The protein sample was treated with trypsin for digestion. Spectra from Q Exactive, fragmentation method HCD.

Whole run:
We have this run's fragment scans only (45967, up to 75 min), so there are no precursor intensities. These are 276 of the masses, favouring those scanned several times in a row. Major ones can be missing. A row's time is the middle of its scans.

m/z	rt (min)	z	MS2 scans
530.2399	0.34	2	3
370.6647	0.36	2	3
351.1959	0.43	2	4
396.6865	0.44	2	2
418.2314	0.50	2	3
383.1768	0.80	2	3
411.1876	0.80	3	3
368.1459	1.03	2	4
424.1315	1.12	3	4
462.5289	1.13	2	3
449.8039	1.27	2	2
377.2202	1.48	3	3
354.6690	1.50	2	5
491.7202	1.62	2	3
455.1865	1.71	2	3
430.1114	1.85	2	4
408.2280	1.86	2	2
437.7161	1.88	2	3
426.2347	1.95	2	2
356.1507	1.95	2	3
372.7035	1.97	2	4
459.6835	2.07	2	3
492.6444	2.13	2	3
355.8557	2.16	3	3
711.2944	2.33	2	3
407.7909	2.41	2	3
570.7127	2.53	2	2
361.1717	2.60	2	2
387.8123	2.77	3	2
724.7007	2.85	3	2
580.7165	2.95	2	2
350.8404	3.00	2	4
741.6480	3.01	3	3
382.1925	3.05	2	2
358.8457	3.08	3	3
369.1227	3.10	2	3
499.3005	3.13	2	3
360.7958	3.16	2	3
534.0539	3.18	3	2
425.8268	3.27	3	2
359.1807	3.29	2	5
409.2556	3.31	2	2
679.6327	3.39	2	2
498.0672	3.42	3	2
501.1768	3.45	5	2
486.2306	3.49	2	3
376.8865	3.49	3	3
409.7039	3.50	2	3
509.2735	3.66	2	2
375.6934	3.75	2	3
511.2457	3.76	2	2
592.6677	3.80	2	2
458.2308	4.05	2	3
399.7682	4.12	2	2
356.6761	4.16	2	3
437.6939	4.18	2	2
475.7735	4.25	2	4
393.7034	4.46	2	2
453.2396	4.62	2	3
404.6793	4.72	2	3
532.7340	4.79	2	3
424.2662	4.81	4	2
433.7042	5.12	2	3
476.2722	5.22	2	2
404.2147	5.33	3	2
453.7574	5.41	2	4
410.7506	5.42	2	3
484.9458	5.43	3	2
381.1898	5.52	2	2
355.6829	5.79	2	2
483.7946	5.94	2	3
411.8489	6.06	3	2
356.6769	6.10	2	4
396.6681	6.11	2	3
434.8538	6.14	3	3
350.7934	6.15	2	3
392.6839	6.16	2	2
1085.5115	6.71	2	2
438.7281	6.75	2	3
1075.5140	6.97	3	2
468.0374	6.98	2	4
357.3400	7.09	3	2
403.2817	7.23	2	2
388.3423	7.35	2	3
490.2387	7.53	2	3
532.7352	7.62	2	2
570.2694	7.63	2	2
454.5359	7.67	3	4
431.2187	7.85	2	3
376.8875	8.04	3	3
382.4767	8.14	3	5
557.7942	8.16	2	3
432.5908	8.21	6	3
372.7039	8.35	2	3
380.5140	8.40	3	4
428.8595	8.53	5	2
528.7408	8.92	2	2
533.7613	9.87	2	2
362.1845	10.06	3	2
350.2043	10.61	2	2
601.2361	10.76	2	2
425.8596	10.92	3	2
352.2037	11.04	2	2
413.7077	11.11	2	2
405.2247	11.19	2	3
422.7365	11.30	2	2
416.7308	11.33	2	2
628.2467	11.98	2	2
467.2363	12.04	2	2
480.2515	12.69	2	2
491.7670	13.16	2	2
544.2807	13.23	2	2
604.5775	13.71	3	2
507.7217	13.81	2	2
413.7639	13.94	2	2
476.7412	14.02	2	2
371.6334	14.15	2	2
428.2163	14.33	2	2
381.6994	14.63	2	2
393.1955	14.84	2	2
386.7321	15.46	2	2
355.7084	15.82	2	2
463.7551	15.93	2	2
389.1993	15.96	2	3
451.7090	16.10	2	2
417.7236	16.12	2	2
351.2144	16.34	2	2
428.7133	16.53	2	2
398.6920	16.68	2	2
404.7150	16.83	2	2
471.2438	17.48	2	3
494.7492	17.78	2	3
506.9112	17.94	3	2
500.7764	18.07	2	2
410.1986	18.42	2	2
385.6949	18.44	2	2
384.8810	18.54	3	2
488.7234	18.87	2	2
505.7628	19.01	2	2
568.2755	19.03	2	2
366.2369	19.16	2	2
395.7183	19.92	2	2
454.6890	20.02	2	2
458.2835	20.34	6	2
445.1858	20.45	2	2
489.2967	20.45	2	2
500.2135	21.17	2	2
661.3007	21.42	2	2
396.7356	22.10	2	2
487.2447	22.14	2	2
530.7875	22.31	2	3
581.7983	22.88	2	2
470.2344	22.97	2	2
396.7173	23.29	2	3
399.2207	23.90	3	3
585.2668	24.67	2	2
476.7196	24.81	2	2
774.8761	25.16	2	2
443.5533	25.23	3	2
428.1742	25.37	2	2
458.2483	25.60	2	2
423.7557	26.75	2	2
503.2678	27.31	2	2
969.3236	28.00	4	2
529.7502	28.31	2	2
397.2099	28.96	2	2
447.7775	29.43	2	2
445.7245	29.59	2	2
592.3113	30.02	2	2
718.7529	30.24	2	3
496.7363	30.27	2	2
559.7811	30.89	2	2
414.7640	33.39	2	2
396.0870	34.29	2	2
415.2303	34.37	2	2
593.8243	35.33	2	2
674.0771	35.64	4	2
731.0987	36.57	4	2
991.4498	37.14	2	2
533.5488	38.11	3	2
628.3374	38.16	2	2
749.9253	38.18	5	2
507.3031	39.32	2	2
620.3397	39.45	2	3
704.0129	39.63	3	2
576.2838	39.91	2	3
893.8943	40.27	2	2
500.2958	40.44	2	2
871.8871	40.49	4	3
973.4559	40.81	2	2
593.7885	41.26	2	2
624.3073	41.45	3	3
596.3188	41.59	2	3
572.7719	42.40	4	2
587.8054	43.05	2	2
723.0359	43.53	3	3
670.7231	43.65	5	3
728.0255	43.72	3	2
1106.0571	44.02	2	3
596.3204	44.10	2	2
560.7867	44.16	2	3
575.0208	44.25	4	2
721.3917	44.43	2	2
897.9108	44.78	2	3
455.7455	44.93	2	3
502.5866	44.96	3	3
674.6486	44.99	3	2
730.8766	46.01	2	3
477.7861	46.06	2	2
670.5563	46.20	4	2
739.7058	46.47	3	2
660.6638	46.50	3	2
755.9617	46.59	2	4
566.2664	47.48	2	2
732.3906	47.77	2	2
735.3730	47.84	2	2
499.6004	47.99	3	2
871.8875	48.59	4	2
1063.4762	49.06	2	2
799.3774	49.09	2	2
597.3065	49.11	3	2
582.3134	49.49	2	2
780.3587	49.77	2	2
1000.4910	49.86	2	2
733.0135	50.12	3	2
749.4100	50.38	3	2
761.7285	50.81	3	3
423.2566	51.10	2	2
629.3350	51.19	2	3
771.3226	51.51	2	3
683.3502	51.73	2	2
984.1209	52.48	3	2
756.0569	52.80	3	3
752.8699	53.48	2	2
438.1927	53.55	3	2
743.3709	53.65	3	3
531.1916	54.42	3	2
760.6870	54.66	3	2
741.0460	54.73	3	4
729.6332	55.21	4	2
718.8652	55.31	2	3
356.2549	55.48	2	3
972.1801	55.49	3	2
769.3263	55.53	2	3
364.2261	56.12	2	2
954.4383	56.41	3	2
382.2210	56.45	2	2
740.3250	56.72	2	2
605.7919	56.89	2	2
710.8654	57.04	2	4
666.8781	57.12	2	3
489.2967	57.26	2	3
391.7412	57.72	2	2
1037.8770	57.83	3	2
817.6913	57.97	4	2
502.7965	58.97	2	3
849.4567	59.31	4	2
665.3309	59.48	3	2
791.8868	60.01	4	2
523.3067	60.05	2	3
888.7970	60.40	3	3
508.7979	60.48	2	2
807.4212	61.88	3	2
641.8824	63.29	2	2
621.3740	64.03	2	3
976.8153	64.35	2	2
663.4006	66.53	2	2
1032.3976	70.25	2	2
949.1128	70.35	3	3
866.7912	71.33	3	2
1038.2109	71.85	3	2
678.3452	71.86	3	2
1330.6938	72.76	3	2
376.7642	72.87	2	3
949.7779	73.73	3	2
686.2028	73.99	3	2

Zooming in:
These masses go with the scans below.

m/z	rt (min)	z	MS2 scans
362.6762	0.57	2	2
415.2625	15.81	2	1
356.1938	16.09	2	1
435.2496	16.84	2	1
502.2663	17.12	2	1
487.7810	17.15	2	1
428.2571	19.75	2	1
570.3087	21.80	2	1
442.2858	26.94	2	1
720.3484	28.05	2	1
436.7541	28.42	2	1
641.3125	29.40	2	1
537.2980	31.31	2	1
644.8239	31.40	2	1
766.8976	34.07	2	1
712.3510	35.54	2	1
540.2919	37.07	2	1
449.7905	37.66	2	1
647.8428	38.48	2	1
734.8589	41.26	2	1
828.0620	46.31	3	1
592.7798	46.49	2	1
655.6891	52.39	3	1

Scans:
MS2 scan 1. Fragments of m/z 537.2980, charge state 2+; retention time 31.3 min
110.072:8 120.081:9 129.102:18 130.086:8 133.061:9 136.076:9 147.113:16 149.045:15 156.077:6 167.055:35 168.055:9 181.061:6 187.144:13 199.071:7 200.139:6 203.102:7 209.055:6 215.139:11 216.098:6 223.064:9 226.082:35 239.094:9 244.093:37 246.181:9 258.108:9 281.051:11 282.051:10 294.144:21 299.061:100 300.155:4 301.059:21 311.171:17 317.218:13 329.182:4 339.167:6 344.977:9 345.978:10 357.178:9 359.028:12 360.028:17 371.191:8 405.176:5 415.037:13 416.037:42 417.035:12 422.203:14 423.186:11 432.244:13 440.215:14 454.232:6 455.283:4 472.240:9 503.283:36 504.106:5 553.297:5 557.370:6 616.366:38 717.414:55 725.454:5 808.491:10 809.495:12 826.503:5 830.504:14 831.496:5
Peak assignments: 129.102 [y1-H2O]; 130.086 [y1-NH3]; 147.113 [y1]; 216.098 [a2]; 226.082 [b2-H2O]; 244.093 [b2]; 246.181 [y2]; 258.108 [int ADA]; 300.155 [int LAD]; 317.218 [y3]; 329.182 [a3]; 339.167 [b3-H2O]; 357.178 [b3]; 371.191 [int LADA]; 432.244 [y4]; 440.215 [b4-H2O]; 503.283 [y5]; 553.297 [b5-H2O]; 616.366 [y6]; 717.414 [y7]; 830.504 [y8]
Suggested sequence: ENITLADAVK 0.99

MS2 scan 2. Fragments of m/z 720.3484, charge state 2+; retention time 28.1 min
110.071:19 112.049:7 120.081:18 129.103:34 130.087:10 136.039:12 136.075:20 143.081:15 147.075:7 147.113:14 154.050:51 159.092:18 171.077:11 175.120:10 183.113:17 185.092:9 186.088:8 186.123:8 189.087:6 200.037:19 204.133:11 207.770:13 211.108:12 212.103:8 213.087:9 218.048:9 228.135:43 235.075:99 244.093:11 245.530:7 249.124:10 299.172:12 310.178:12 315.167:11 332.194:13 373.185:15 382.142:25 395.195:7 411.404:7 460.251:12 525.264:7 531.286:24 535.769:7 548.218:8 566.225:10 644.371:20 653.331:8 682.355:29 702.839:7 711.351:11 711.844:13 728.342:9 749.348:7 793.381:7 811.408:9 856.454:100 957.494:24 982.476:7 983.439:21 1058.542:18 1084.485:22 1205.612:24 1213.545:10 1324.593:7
Peak assignments: 120.081 [Imm-F]; 129.103 [y1-H2O]; 130.087 [y1-NH3]; 147.113 [y1]; 171.077 [b2-CH4SO]; 185.092 [int PD-CO]; 186.088 [int QG]; 186.123 [y2-H2O]; 204.133 [y2]; 213.087 [int PD]; 235.075 [b2]; 249.124 [int FT]; 315.167 [y3-NH3]; 332.194 [y3]; 382.142 [b3]; 460.251 [y4]; 525.264 [int PDIAQ]; 531.286 [y5]; 566.225 [b5-H2O]; 644.371 [y6]; 711.351 [parent-H2O++]; 711.844 [parent-NH3++]; 856.454 [y8]; 957.494 [y9]; 1058.542 [y10]; 1205.612 [y11]
Suggested sequence: SM[+15.9949]FTTPDIAQQGK 0.99

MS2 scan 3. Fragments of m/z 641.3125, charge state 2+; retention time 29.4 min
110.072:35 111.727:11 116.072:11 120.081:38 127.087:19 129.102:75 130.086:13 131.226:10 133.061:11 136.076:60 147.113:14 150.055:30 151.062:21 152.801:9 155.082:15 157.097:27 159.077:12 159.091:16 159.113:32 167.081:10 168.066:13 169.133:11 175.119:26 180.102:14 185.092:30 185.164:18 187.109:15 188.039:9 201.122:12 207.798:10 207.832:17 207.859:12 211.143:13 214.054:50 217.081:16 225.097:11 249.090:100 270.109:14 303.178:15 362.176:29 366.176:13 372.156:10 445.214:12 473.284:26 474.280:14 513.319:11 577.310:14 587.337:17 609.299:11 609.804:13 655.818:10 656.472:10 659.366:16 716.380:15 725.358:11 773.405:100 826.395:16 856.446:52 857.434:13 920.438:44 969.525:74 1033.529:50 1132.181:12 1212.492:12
Peak assignments: 159.091 [Imm-W]; 175.119 [y1]; 185.092 [b2-CH4SO]; 249.090 [b2]; 303.178 [y2]; 362.176 [b3]; 445.214 [b4-CH4SO]; 473.284 [y4]; 659.366 [y5]; 716.380 [y6]; 773.405 [y7]; 856.446 [y8-CH4SO]; 920.438 [y8]; 969.525 [y9-CH4SO]; 1033.529 [y9]
Suggested sequence: TM[+15.9949]IM[+15.9949]GGWGIQR 0.99

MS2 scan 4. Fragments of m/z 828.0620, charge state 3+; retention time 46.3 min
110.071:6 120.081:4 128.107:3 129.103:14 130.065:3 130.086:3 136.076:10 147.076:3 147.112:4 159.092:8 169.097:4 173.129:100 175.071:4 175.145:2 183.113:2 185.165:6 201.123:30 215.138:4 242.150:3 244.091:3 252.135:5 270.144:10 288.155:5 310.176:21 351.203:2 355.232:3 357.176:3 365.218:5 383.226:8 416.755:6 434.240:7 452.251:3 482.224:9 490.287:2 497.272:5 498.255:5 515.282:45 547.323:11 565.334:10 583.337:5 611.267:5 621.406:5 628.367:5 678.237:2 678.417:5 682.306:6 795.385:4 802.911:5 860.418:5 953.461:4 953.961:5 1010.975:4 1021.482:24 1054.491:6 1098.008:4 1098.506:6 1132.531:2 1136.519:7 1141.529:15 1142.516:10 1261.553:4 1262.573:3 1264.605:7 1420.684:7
Peak assignments: 129.103 [y1-H2O]; 130.086 [y1-NH3]; 136.076 [Imm-Y]; 147.076 [y2-NH3++]; 147.112 [y1]; 159.092 [Imm-W]; 173.129 [a2]; 175.071 [int SS]; 183.113 [b2-H2O]; 201.123 [b2]; 242.150 [int ALG]; 270.144 [b3-H2O]; 288.155 [b3]; 310.176 [y2]; 357.176 [b4-H2O]; 482.224 [y4]; 611.267 [y5]; 682.306 [y6]; 795.385 [y7]; 802.911 [y15++]; 860.418 [y16++]; 953.461 [y17++]; 953.961 [y17++ isotope]; 1010.975 [y18++]; 1021.482 [y9]; 1054.491 [y19++]; 1098.008 [y20++]; 1098.506 [y20++ isotope]; 1132.531 [y21-H2O++]; 1136.519 [y10]; 1141.529 [y21++]; 1264.605 [y11]; 1420.684 [y13]
Suggested sequence: SLSSSDWDALGVKDPELAEGDYK 0.99

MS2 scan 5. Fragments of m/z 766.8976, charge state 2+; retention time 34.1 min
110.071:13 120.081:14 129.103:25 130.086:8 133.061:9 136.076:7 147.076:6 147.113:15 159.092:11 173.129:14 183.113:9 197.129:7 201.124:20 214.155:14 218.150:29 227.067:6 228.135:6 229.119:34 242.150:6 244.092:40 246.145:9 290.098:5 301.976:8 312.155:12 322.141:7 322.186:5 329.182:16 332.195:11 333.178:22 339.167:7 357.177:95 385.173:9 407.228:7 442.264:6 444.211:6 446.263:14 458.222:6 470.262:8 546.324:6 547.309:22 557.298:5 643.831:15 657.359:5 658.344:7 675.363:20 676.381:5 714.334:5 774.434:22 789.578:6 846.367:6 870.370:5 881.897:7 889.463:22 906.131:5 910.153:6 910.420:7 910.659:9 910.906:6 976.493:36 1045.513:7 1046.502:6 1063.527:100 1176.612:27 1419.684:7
Peak assignments: -
Suggested sequence: none found

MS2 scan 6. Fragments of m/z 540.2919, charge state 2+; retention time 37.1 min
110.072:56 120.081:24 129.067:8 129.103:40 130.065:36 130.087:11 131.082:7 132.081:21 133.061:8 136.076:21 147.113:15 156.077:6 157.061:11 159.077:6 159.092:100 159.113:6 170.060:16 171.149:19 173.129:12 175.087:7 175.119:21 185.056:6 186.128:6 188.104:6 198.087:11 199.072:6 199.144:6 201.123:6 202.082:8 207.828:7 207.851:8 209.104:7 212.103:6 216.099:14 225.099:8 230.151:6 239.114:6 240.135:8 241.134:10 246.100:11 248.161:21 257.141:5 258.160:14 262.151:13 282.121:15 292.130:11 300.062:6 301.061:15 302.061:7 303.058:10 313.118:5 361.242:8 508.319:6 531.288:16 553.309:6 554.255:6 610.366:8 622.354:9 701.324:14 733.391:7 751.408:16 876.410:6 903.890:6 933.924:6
Peak assignments: 120.081 [Imm-F]; 129.103 [y1-H2O]; 130.087 [y1-NH3]; 147.113 [y1]; 188.104 [a2]; 198.087 [b2-H2O]; 199.072 [b2-NH3]; 216.099 [b2]; 230.151 [y2-H2O]; 248.161 [y2]; 361.242 [y3]; 508.319 [y4]; 531.288 [parent-H2O++]; 554.255 [b5-H2O]; 622.354 [y5]; 701.324 [b6-H2O]; 733.391 [y6-H2O]; 751.408 [y6]
Suggested sequence: QSIENFLTK 0.99

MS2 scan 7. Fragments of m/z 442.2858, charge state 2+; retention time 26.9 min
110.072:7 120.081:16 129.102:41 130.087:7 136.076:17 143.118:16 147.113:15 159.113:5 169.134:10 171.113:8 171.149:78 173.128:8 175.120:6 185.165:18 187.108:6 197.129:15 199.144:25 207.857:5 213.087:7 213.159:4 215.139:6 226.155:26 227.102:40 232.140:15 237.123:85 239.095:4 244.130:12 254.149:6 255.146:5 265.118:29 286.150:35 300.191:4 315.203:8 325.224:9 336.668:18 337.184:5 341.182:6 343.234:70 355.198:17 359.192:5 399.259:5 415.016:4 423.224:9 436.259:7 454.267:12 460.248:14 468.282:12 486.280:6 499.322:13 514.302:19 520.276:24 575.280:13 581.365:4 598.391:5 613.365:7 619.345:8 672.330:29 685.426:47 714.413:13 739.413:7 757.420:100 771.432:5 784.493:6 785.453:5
Peak assignments: 129.102 [y1-H2O]; 130.087 [y1-NH3]; 147.113 [y1]; 171.149 [a2]; 199.144 [b2]; 244.130 [int SVG]; 254.149 [int GVP]; 325.224 [y3-H2O]; 343.234 [y3]; 499.322 [y5]; 581.365 [y6-NH3]; 598.391 [y6]; 685.426 [y7]; 784.493 [y8]
Suggested sequence: VVSVGVPVK 0.99

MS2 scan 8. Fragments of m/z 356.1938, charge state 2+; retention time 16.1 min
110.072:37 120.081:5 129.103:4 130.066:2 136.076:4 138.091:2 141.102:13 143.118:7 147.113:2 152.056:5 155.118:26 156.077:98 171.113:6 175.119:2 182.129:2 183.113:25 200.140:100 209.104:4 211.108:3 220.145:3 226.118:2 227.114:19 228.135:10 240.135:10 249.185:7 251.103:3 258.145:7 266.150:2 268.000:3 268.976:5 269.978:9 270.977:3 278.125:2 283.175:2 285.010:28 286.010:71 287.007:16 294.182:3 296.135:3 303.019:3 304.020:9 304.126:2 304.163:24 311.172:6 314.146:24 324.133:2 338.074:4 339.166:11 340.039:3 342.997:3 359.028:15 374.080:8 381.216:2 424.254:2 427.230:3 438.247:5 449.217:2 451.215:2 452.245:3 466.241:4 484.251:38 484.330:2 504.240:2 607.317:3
Peak assignments: 110.072 [Imm-H]; 143.118 [int IG-CO]; 156.077 [y1]; 171.113 [int IG]; 200.140 [a2]; 209.104 [y2-H2O]; 211.108 [b2-NH3]; 227.114 [y2]; 228.135 [b2]; 240.135 [int GIS-H2O]; 258.145 [int GIS]; 296.135 [y3-H2O]; 314.146 [y3]; 381.216 [b4-NH3]; 427.230 [y4]; 466.241 [y5-H2O]; 484.251 [y5]
Suggested sequence: NIGISAH 0.98

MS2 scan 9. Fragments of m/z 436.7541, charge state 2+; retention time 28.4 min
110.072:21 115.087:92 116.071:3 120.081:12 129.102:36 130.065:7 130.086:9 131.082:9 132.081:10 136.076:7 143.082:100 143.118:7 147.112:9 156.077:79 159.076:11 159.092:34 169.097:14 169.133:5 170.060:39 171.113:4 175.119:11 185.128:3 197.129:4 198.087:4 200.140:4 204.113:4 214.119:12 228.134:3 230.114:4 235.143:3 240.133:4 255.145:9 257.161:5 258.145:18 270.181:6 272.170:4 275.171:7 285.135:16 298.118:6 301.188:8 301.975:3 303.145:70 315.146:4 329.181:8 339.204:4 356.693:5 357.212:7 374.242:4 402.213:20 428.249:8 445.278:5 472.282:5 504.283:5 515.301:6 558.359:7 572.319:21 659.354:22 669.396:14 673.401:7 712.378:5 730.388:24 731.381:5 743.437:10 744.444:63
Peak assignments: 129.102 [y1-H2O]; 130.086 [y1-NH3]; 147.112 [y1]; 159.092 [Imm-W]; 257.161 [y2-H2O]; 258.145 [y2-NH3]; 275.171 [y2]; 298.118 [b2-NH3]; 315.146 [b2]; 357.212 [y3-NH3]; 374.242 [y3]; 428.249 [y4-NH3]; 445.278 [y4]; 558.359 [y5]; 669.396 [y6-NH3]
Suggested sequence: WQLAVQK 0.90

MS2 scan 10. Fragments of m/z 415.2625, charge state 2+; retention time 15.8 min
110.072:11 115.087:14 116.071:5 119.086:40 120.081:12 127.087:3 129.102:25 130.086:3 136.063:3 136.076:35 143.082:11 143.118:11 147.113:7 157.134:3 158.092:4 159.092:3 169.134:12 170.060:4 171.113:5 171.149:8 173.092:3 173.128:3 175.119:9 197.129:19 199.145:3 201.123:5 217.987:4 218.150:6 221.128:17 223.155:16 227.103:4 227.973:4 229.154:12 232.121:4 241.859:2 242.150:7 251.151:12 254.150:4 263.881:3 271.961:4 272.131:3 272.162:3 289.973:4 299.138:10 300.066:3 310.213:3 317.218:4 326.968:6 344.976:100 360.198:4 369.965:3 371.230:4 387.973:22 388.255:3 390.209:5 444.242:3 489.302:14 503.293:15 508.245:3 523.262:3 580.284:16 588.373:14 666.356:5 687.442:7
Peak assignments: 129.102 [y1-H2O]; 130.086 [y1-NH3]; 147.113 [y1]; 242.150 [b2]; 317.218 [y3]; 371.230 [y4-NH3]; 388.255 [y4]; 489.302 [y5]; 588.373 [y6]
Suggested sequence: QLVTALGK 0.40; alternatively QLVTAIGK 0.40
I/L variants: identical fragment masses.

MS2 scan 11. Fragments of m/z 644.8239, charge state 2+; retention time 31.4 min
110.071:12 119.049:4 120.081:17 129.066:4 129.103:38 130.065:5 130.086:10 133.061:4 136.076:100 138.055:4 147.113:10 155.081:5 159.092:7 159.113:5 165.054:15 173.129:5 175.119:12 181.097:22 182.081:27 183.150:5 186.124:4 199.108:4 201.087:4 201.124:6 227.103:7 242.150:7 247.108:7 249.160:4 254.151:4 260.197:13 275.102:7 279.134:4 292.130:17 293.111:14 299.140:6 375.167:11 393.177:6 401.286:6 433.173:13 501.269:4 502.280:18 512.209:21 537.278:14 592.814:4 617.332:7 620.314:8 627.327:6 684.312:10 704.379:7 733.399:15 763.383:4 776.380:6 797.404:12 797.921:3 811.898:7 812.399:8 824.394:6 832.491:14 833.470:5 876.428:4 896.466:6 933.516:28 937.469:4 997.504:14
Peak assignments: 120.081 [Imm-F]; 136.076 [Imm-Y]; 175.119 [y1]; 275.102 [b2-NH3]; 292.130 [b2]; 375.167 [b3-H2O]; 393.177 [b3]; 537.278 [y5]; 620.314 [y6-CH4SO]; 684.312 [y6]; 733.399 [y7-CH4SO]; 797.404 [y7]; 896.466 [y8]; 933.516 [y9-CH4SO]; 997.504 [y9]
Suggested sequence: YQTVIM[+15.9949]GASFR 0.99

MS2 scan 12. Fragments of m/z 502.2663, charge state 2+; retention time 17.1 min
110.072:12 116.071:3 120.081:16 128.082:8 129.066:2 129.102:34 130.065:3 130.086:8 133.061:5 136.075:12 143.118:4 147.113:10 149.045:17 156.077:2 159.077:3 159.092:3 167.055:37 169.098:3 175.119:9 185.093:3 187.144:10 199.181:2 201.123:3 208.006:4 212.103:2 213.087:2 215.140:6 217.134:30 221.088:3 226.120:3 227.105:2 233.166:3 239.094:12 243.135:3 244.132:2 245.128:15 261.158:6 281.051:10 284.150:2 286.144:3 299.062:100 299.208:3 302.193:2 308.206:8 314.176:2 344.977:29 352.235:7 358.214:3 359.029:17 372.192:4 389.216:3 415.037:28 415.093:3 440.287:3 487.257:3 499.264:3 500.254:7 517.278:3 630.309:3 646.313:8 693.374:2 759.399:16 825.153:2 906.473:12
Peak assignments: 120.081 [Imm-F]; 129.102 [y1-H2O]; 130.086 [y1-NH3]; 147.113 [y1]; 217.134 [a2]; 244.132 [y2-NH3]; 245.128 [b2]; 261.158 [y2]; 358.214 [b3]; 372.192 [y3-NH3]; 389.216 [y3]; 487.257 [b4]; 499.264 [y4-H2O]; 500.254 [y4-NH3]; 517.278 [y4]; 646.313 [y5]; 759.399 [y6]; 906.473 [y7]
Suggested sequence: PFLEQQNK 0.99

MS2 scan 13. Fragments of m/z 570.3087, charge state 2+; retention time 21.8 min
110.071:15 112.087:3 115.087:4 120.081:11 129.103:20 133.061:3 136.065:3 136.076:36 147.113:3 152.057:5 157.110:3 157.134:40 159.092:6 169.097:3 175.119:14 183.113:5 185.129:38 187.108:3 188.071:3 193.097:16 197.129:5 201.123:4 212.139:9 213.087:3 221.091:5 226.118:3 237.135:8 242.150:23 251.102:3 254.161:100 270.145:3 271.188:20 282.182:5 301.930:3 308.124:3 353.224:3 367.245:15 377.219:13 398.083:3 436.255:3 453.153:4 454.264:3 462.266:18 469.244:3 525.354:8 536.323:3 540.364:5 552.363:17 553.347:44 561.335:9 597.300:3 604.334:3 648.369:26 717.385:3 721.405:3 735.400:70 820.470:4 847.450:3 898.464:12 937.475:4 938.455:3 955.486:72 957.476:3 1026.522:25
Peak assignments: 112.087 [Imm-R-NH3]; 136.076 [Imm-Y]; 157.110 [y1-H2O]; 157.134 [a2]; 169.097 [int SV-H2O]; 175.119 [y1]; 183.113 [int TV-H2O]; 185.129 [b2]; 187.108 [int SV]; 193.097 [int GY-CO]; 201.123 [int TV]; 221.091 [int GY]; 242.150 [b3]; 251.102 [int YS]; 308.124 [int GYS]; 462.266 [y4]; 469.244 [y9-H2O++]; 561.335 [y5]; 648.369 [y6]; 717.385 [y7-H2O]; 735.400 [y7]; 898.464 [y8]; 937.475 [y9-H2O]; 938.455 [y9-NH3]; 955.486 [y9]; 1026.522 [y10]
Suggested sequence: LAGYSSVSTVR 0.99

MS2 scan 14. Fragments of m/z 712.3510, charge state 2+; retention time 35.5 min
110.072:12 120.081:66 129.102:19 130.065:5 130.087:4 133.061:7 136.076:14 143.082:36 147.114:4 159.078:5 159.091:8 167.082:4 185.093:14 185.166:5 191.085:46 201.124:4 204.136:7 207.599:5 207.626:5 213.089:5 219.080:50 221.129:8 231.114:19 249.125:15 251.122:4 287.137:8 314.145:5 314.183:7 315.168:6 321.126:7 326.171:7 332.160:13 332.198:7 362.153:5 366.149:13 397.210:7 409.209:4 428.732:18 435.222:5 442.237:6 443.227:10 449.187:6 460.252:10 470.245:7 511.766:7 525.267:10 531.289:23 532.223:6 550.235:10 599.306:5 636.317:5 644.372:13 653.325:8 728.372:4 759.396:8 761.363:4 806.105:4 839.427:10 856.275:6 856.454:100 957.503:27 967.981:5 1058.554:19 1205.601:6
Relative to scan 2, the neutral mass is about 15.99 Da lighter. The peaks in common include scan 2's y3, y4, y5, y6, y8, y9, y10 and y11. Shifted by that mass: scan 2's b2 to 219.080, b3 to 366.149.
Peak assignments: 120.081 [Imm-F]; 129.102 [y1-H2O]; 130.087 [y1-NH3]; 147.114 [y1]; 185.093 [int PD-CO]; 191.085 [a2]; 204.136 [y2]; 213.089 [int PD]; 219.080 [b2]; 221.129 [int FT-CO]; 231.114 [int FT-H2O]; 249.125 [int FT]; 314.145 [int QQG]; 314.183 [y3-H2O]; 315.168 [y3-NH3]; 326.171 [int PDI]; 332.198 [y3]; 366.149 [b3]; 397.210 [int PDIA]; 428.732 [y8++]; 443.227 [y4-NH3]; 449.187 [b4-H2O]; 460.252 [y4]; 470.245 [y9-H2O++]; 525.267 [int PDIAQ]; 531.289 [y5]; 550.235 [b5-H2O]; 644.372 [y6]; 653.325 [int PDIAQQ]; 759.396 [y7]; 839.427 [y8-NH3]; 856.454 [y8]; 957.503 [y9]; 1058.554 [y10]; 1205.601 [y11]
Suggested sequence: SMFTTPDIAQQGK 0.99

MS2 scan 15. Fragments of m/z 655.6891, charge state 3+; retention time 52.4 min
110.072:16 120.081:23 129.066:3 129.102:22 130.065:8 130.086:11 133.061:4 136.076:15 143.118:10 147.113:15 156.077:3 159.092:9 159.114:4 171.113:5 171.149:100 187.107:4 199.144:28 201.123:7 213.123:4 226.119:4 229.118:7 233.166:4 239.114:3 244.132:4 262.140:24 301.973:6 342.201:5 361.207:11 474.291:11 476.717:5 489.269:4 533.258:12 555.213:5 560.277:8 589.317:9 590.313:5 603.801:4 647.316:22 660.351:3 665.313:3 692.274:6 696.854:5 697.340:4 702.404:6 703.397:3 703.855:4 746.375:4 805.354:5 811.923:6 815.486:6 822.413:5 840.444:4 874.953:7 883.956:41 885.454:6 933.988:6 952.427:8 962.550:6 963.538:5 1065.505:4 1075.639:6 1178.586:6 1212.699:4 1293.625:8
Peak assignments: -
Suggested sequence: unidentified

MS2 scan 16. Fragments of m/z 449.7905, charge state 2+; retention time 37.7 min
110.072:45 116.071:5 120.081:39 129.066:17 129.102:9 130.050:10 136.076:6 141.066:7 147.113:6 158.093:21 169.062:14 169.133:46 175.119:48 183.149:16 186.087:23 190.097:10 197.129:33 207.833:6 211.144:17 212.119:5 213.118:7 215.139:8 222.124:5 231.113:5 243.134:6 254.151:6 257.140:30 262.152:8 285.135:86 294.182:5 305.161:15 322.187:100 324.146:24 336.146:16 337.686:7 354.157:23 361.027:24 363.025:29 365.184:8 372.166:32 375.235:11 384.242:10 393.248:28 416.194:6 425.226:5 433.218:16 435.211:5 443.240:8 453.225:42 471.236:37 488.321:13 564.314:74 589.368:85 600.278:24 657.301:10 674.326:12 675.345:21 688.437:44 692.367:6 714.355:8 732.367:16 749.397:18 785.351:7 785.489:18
Peak assignments: 158.093 [y1-NH3]; 175.119 [y1]; 183.149 [a2]; 211.144 [b2]; 262.152 [y2]; 375.235 [y3]; 384.242 [y7-H2O++]; 393.248 [y7++]; 488.321 [y4]; 589.368 [y5]; 688.437 [y6]; 785.489 [y7]
Suggested sequence: LPVTILSR 0.99
Looks chimeric with: HFSVEGQLEFR, charge 3, m/z 450.23; its peaks: 285.135 [b2]; 322.187 [y2]; 372.166 [b3]; 471.236 [b4]; 564.314 [y4]; 600.278 [b5]; 657.301 [b6]; 749.397 [y6]

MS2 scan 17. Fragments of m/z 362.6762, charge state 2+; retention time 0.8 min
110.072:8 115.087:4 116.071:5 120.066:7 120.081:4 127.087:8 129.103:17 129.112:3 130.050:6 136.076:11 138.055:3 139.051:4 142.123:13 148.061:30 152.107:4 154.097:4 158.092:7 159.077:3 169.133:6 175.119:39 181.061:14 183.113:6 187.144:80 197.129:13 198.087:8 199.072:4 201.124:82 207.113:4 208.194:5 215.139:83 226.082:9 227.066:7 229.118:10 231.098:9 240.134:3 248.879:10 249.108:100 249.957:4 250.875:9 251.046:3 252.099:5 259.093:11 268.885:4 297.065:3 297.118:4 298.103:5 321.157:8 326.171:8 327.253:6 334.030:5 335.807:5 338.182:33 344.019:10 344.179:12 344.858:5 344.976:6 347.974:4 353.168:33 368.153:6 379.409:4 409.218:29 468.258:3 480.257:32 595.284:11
Peak assignments: -
Suggested sequence: no reliable match

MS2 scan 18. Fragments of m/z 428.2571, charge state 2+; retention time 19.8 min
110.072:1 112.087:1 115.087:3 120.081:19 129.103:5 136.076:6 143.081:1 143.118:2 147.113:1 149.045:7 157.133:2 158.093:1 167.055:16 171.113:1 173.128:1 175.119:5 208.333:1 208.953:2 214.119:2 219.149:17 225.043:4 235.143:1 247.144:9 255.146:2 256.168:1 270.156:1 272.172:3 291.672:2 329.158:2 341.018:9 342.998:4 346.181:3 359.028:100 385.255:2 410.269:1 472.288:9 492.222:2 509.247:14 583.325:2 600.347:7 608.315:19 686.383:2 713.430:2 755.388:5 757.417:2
Peak assignments: 112.087 [Imm-R-NH3]; 115.087 [a2]; 143.081 [b2]; 158.093 [y1-NH3]; 175.119 [y1]; 255.146 [y2-NH3]; 256.168 [b3]; 272.172 [y2]; 291.672 [y5-H2O++]; 385.255 [y3]; 472.288 [y4]; 583.325 [y5-NH3]; 600.347 [y5]; 713.430 [y6]
Suggested sequence: AAIQSLPR 0.45; alternatively AALQSIPR 0.45
I/L variants: identical fragment masses.

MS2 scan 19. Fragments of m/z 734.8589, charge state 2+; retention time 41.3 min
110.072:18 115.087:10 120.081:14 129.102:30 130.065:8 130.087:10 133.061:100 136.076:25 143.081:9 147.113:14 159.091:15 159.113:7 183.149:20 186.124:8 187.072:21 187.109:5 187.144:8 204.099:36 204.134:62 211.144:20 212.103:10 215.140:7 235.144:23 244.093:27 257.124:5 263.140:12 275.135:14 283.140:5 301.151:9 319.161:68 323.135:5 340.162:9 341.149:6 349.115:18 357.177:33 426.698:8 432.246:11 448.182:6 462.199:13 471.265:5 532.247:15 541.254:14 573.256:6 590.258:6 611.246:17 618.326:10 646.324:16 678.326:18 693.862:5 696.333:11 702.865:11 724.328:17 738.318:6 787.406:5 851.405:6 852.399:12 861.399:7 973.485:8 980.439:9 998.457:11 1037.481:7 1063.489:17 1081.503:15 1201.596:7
Peak assignments: -
Suggested sequence: unassigned

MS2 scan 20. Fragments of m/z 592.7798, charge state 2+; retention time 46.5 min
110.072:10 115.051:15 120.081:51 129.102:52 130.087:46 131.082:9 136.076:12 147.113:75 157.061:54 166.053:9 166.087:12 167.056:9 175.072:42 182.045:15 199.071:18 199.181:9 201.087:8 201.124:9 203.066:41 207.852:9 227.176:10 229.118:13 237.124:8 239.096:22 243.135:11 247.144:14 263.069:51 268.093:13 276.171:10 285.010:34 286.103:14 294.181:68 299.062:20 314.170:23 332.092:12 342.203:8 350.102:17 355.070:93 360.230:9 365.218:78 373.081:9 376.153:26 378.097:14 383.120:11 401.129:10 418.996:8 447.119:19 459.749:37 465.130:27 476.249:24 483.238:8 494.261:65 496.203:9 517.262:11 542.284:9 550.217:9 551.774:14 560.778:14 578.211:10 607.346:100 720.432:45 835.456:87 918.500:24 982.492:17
Peak assignments: 120.081 [Imm-F]; 129.102 [y1-H2O]; 130.087 [y1-NH3]; 147.113 [y1]; 175.072 [a2]; 199.181 [int LL-CO]; 201.087 [int EA]; 201.124 [int DL-CO]; 203.066 [b2]; 227.176 [int LL]; 229.118 [int DL]; 243.135 [int LE]; 263.069 [int DM[+15.9949]]; 276.171 [y2-H2O]; 286.103 [b3-CH4SO]; 294.181 [y2]; 314.170 [int LEA]; 332.092 [b3-H2O]; 342.203 [int DLL]; 350.102 [b3]; 365.218 [y3]; 376.153 [int M[+15.9949]DL]; 378.097 [int DM[+15.9949]D]; 401.129 [b4-CH4SO]; 447.119 [b4-H2O]; 465.130 [b4]; 476.249 [y4-H2O]; 483.238 [y8-NH3++]; 494.261 [y4]; 550.217 [a5]; 560.778 [parent-CH4SO++]; 578.211 [b5]; 607.346 [y5]; 720.432 [y6]; 835.456 [y7]; 982.492 [y8]
Suggested sequence: SDM[+15.9949]DLLEAFK 0.99

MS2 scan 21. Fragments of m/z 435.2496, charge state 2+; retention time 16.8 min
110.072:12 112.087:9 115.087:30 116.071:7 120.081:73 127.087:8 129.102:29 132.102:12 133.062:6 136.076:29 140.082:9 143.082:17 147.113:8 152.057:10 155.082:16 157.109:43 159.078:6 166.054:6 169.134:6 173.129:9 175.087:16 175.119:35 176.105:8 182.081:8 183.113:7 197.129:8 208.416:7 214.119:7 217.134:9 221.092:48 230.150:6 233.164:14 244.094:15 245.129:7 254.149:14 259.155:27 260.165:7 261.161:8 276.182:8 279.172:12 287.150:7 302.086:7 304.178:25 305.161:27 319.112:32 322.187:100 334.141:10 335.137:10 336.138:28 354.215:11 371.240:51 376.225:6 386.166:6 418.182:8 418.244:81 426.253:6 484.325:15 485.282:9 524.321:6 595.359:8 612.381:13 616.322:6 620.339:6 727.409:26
Peak assignments: 112.087 [Imm-R-NH3]; 115.087 [a2]; 143.082 [b2]; 157.109 [y1-H2O]; 175.119 [y1]; 354.215 [y3-NH3]; 371.240 [y3]; 386.166 [b4]; 484.325 [y4]; 595.359 [y5-NH3]; 612.381 [y5]; 727.409 [y6]
Suggested sequence: AADQIPVR 0.99

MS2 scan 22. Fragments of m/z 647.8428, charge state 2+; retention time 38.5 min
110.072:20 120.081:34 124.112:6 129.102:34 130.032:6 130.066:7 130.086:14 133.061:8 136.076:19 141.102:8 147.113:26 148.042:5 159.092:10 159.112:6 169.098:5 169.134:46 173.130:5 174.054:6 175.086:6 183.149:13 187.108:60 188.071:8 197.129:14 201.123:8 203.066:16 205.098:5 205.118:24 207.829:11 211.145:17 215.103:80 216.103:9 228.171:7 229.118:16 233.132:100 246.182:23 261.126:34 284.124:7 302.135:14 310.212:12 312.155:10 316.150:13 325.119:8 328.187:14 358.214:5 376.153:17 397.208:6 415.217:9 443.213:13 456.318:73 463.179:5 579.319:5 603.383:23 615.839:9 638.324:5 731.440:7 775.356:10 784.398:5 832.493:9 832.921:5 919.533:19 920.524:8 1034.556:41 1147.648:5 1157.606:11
Peak assignments: 120.081 [Imm-F]; 129.102 [y1-H2O]; 130.086 [y1-NH3]; 147.113 [y1]; 197.129 [b2-CH4SO]; 228.171 [y2-H2O]; 233.132 [a2]; 246.182 [y2]; 261.126 [b2]; 310.212 [int PIV]; 312.155 [b3-CH4SO]; 316.150 [int LDS]; 358.214 [int FPI]; 376.153 [b3]; 456.318 [y4]; 463.179 [b4]; 603.383 [y5]; 615.839 [parent-CH4SO++]; 731.440 [y6]; 832.493 [y7]; 919.533 [y8]; 1034.556 [y9]; 1147.648 [y10]
Suggested sequence: M[+15.9949]LDSTQFPIVK 0.99

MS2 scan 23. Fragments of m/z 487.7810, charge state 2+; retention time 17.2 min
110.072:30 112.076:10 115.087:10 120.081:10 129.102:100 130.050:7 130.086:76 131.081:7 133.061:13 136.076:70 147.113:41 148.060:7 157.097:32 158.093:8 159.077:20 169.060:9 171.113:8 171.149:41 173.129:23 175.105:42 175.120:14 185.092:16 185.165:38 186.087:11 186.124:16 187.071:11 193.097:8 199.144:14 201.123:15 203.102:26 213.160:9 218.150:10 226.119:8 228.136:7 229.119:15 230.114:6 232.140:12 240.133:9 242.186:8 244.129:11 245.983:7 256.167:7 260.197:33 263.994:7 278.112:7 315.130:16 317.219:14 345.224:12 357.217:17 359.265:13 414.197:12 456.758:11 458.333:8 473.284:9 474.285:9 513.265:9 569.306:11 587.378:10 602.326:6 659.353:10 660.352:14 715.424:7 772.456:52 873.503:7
Peak assignments: 129.102 [y1-H2O]; 130.086 [y1-NH3]; 147.113 [y1]; 175.105 [a2]; 185.092 [b2-H2O]; 203.102 [b2]; 242.186 [y2-H2O]; 260.197 [y2]; 315.130 [int GQE]; 359.265 [y3]; 414.197 [int GQEV]; 458.333 [y4]; 587.378 [y5]; 772.456 [y7]; 873.503 [y8]
Suggested sequence: TTGQEVVLK 0.99

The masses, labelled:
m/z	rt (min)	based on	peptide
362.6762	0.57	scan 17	unassigned
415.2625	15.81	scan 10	QLVTALGK (only a guess)
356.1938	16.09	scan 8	NIGISAH
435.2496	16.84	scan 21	AADQIPVR
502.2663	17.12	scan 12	PFLEQQNK
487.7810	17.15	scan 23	TTGQEVVLK
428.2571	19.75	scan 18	AAIQSLPR (I or L uncertain)
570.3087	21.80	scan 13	LAGYSSVSTVR
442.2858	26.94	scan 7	VVSVGVPVK
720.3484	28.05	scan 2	SM[+15.9949]FTTPDIAQQGK
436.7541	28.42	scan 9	WQLAVQK
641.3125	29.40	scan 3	TM[+15.9949]IM[+15.9949]GGWGIQR
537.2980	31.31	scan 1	ENITLADAVK
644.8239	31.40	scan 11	YQTVIM[+15.9949]GASFR
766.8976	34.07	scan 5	unassigned
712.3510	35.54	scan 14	SMFTTPDIAQQGK
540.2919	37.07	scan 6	QSIENFLTK
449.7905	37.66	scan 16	LPVTILSR
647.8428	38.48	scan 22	M[+15.9949]LDSTQFPIVK
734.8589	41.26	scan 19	unassigned
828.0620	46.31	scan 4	SLSSSDWDALGVKDPELAEGDYK
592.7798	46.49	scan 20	SDM[+15.9949]DLLEAFK
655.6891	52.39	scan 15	unassigned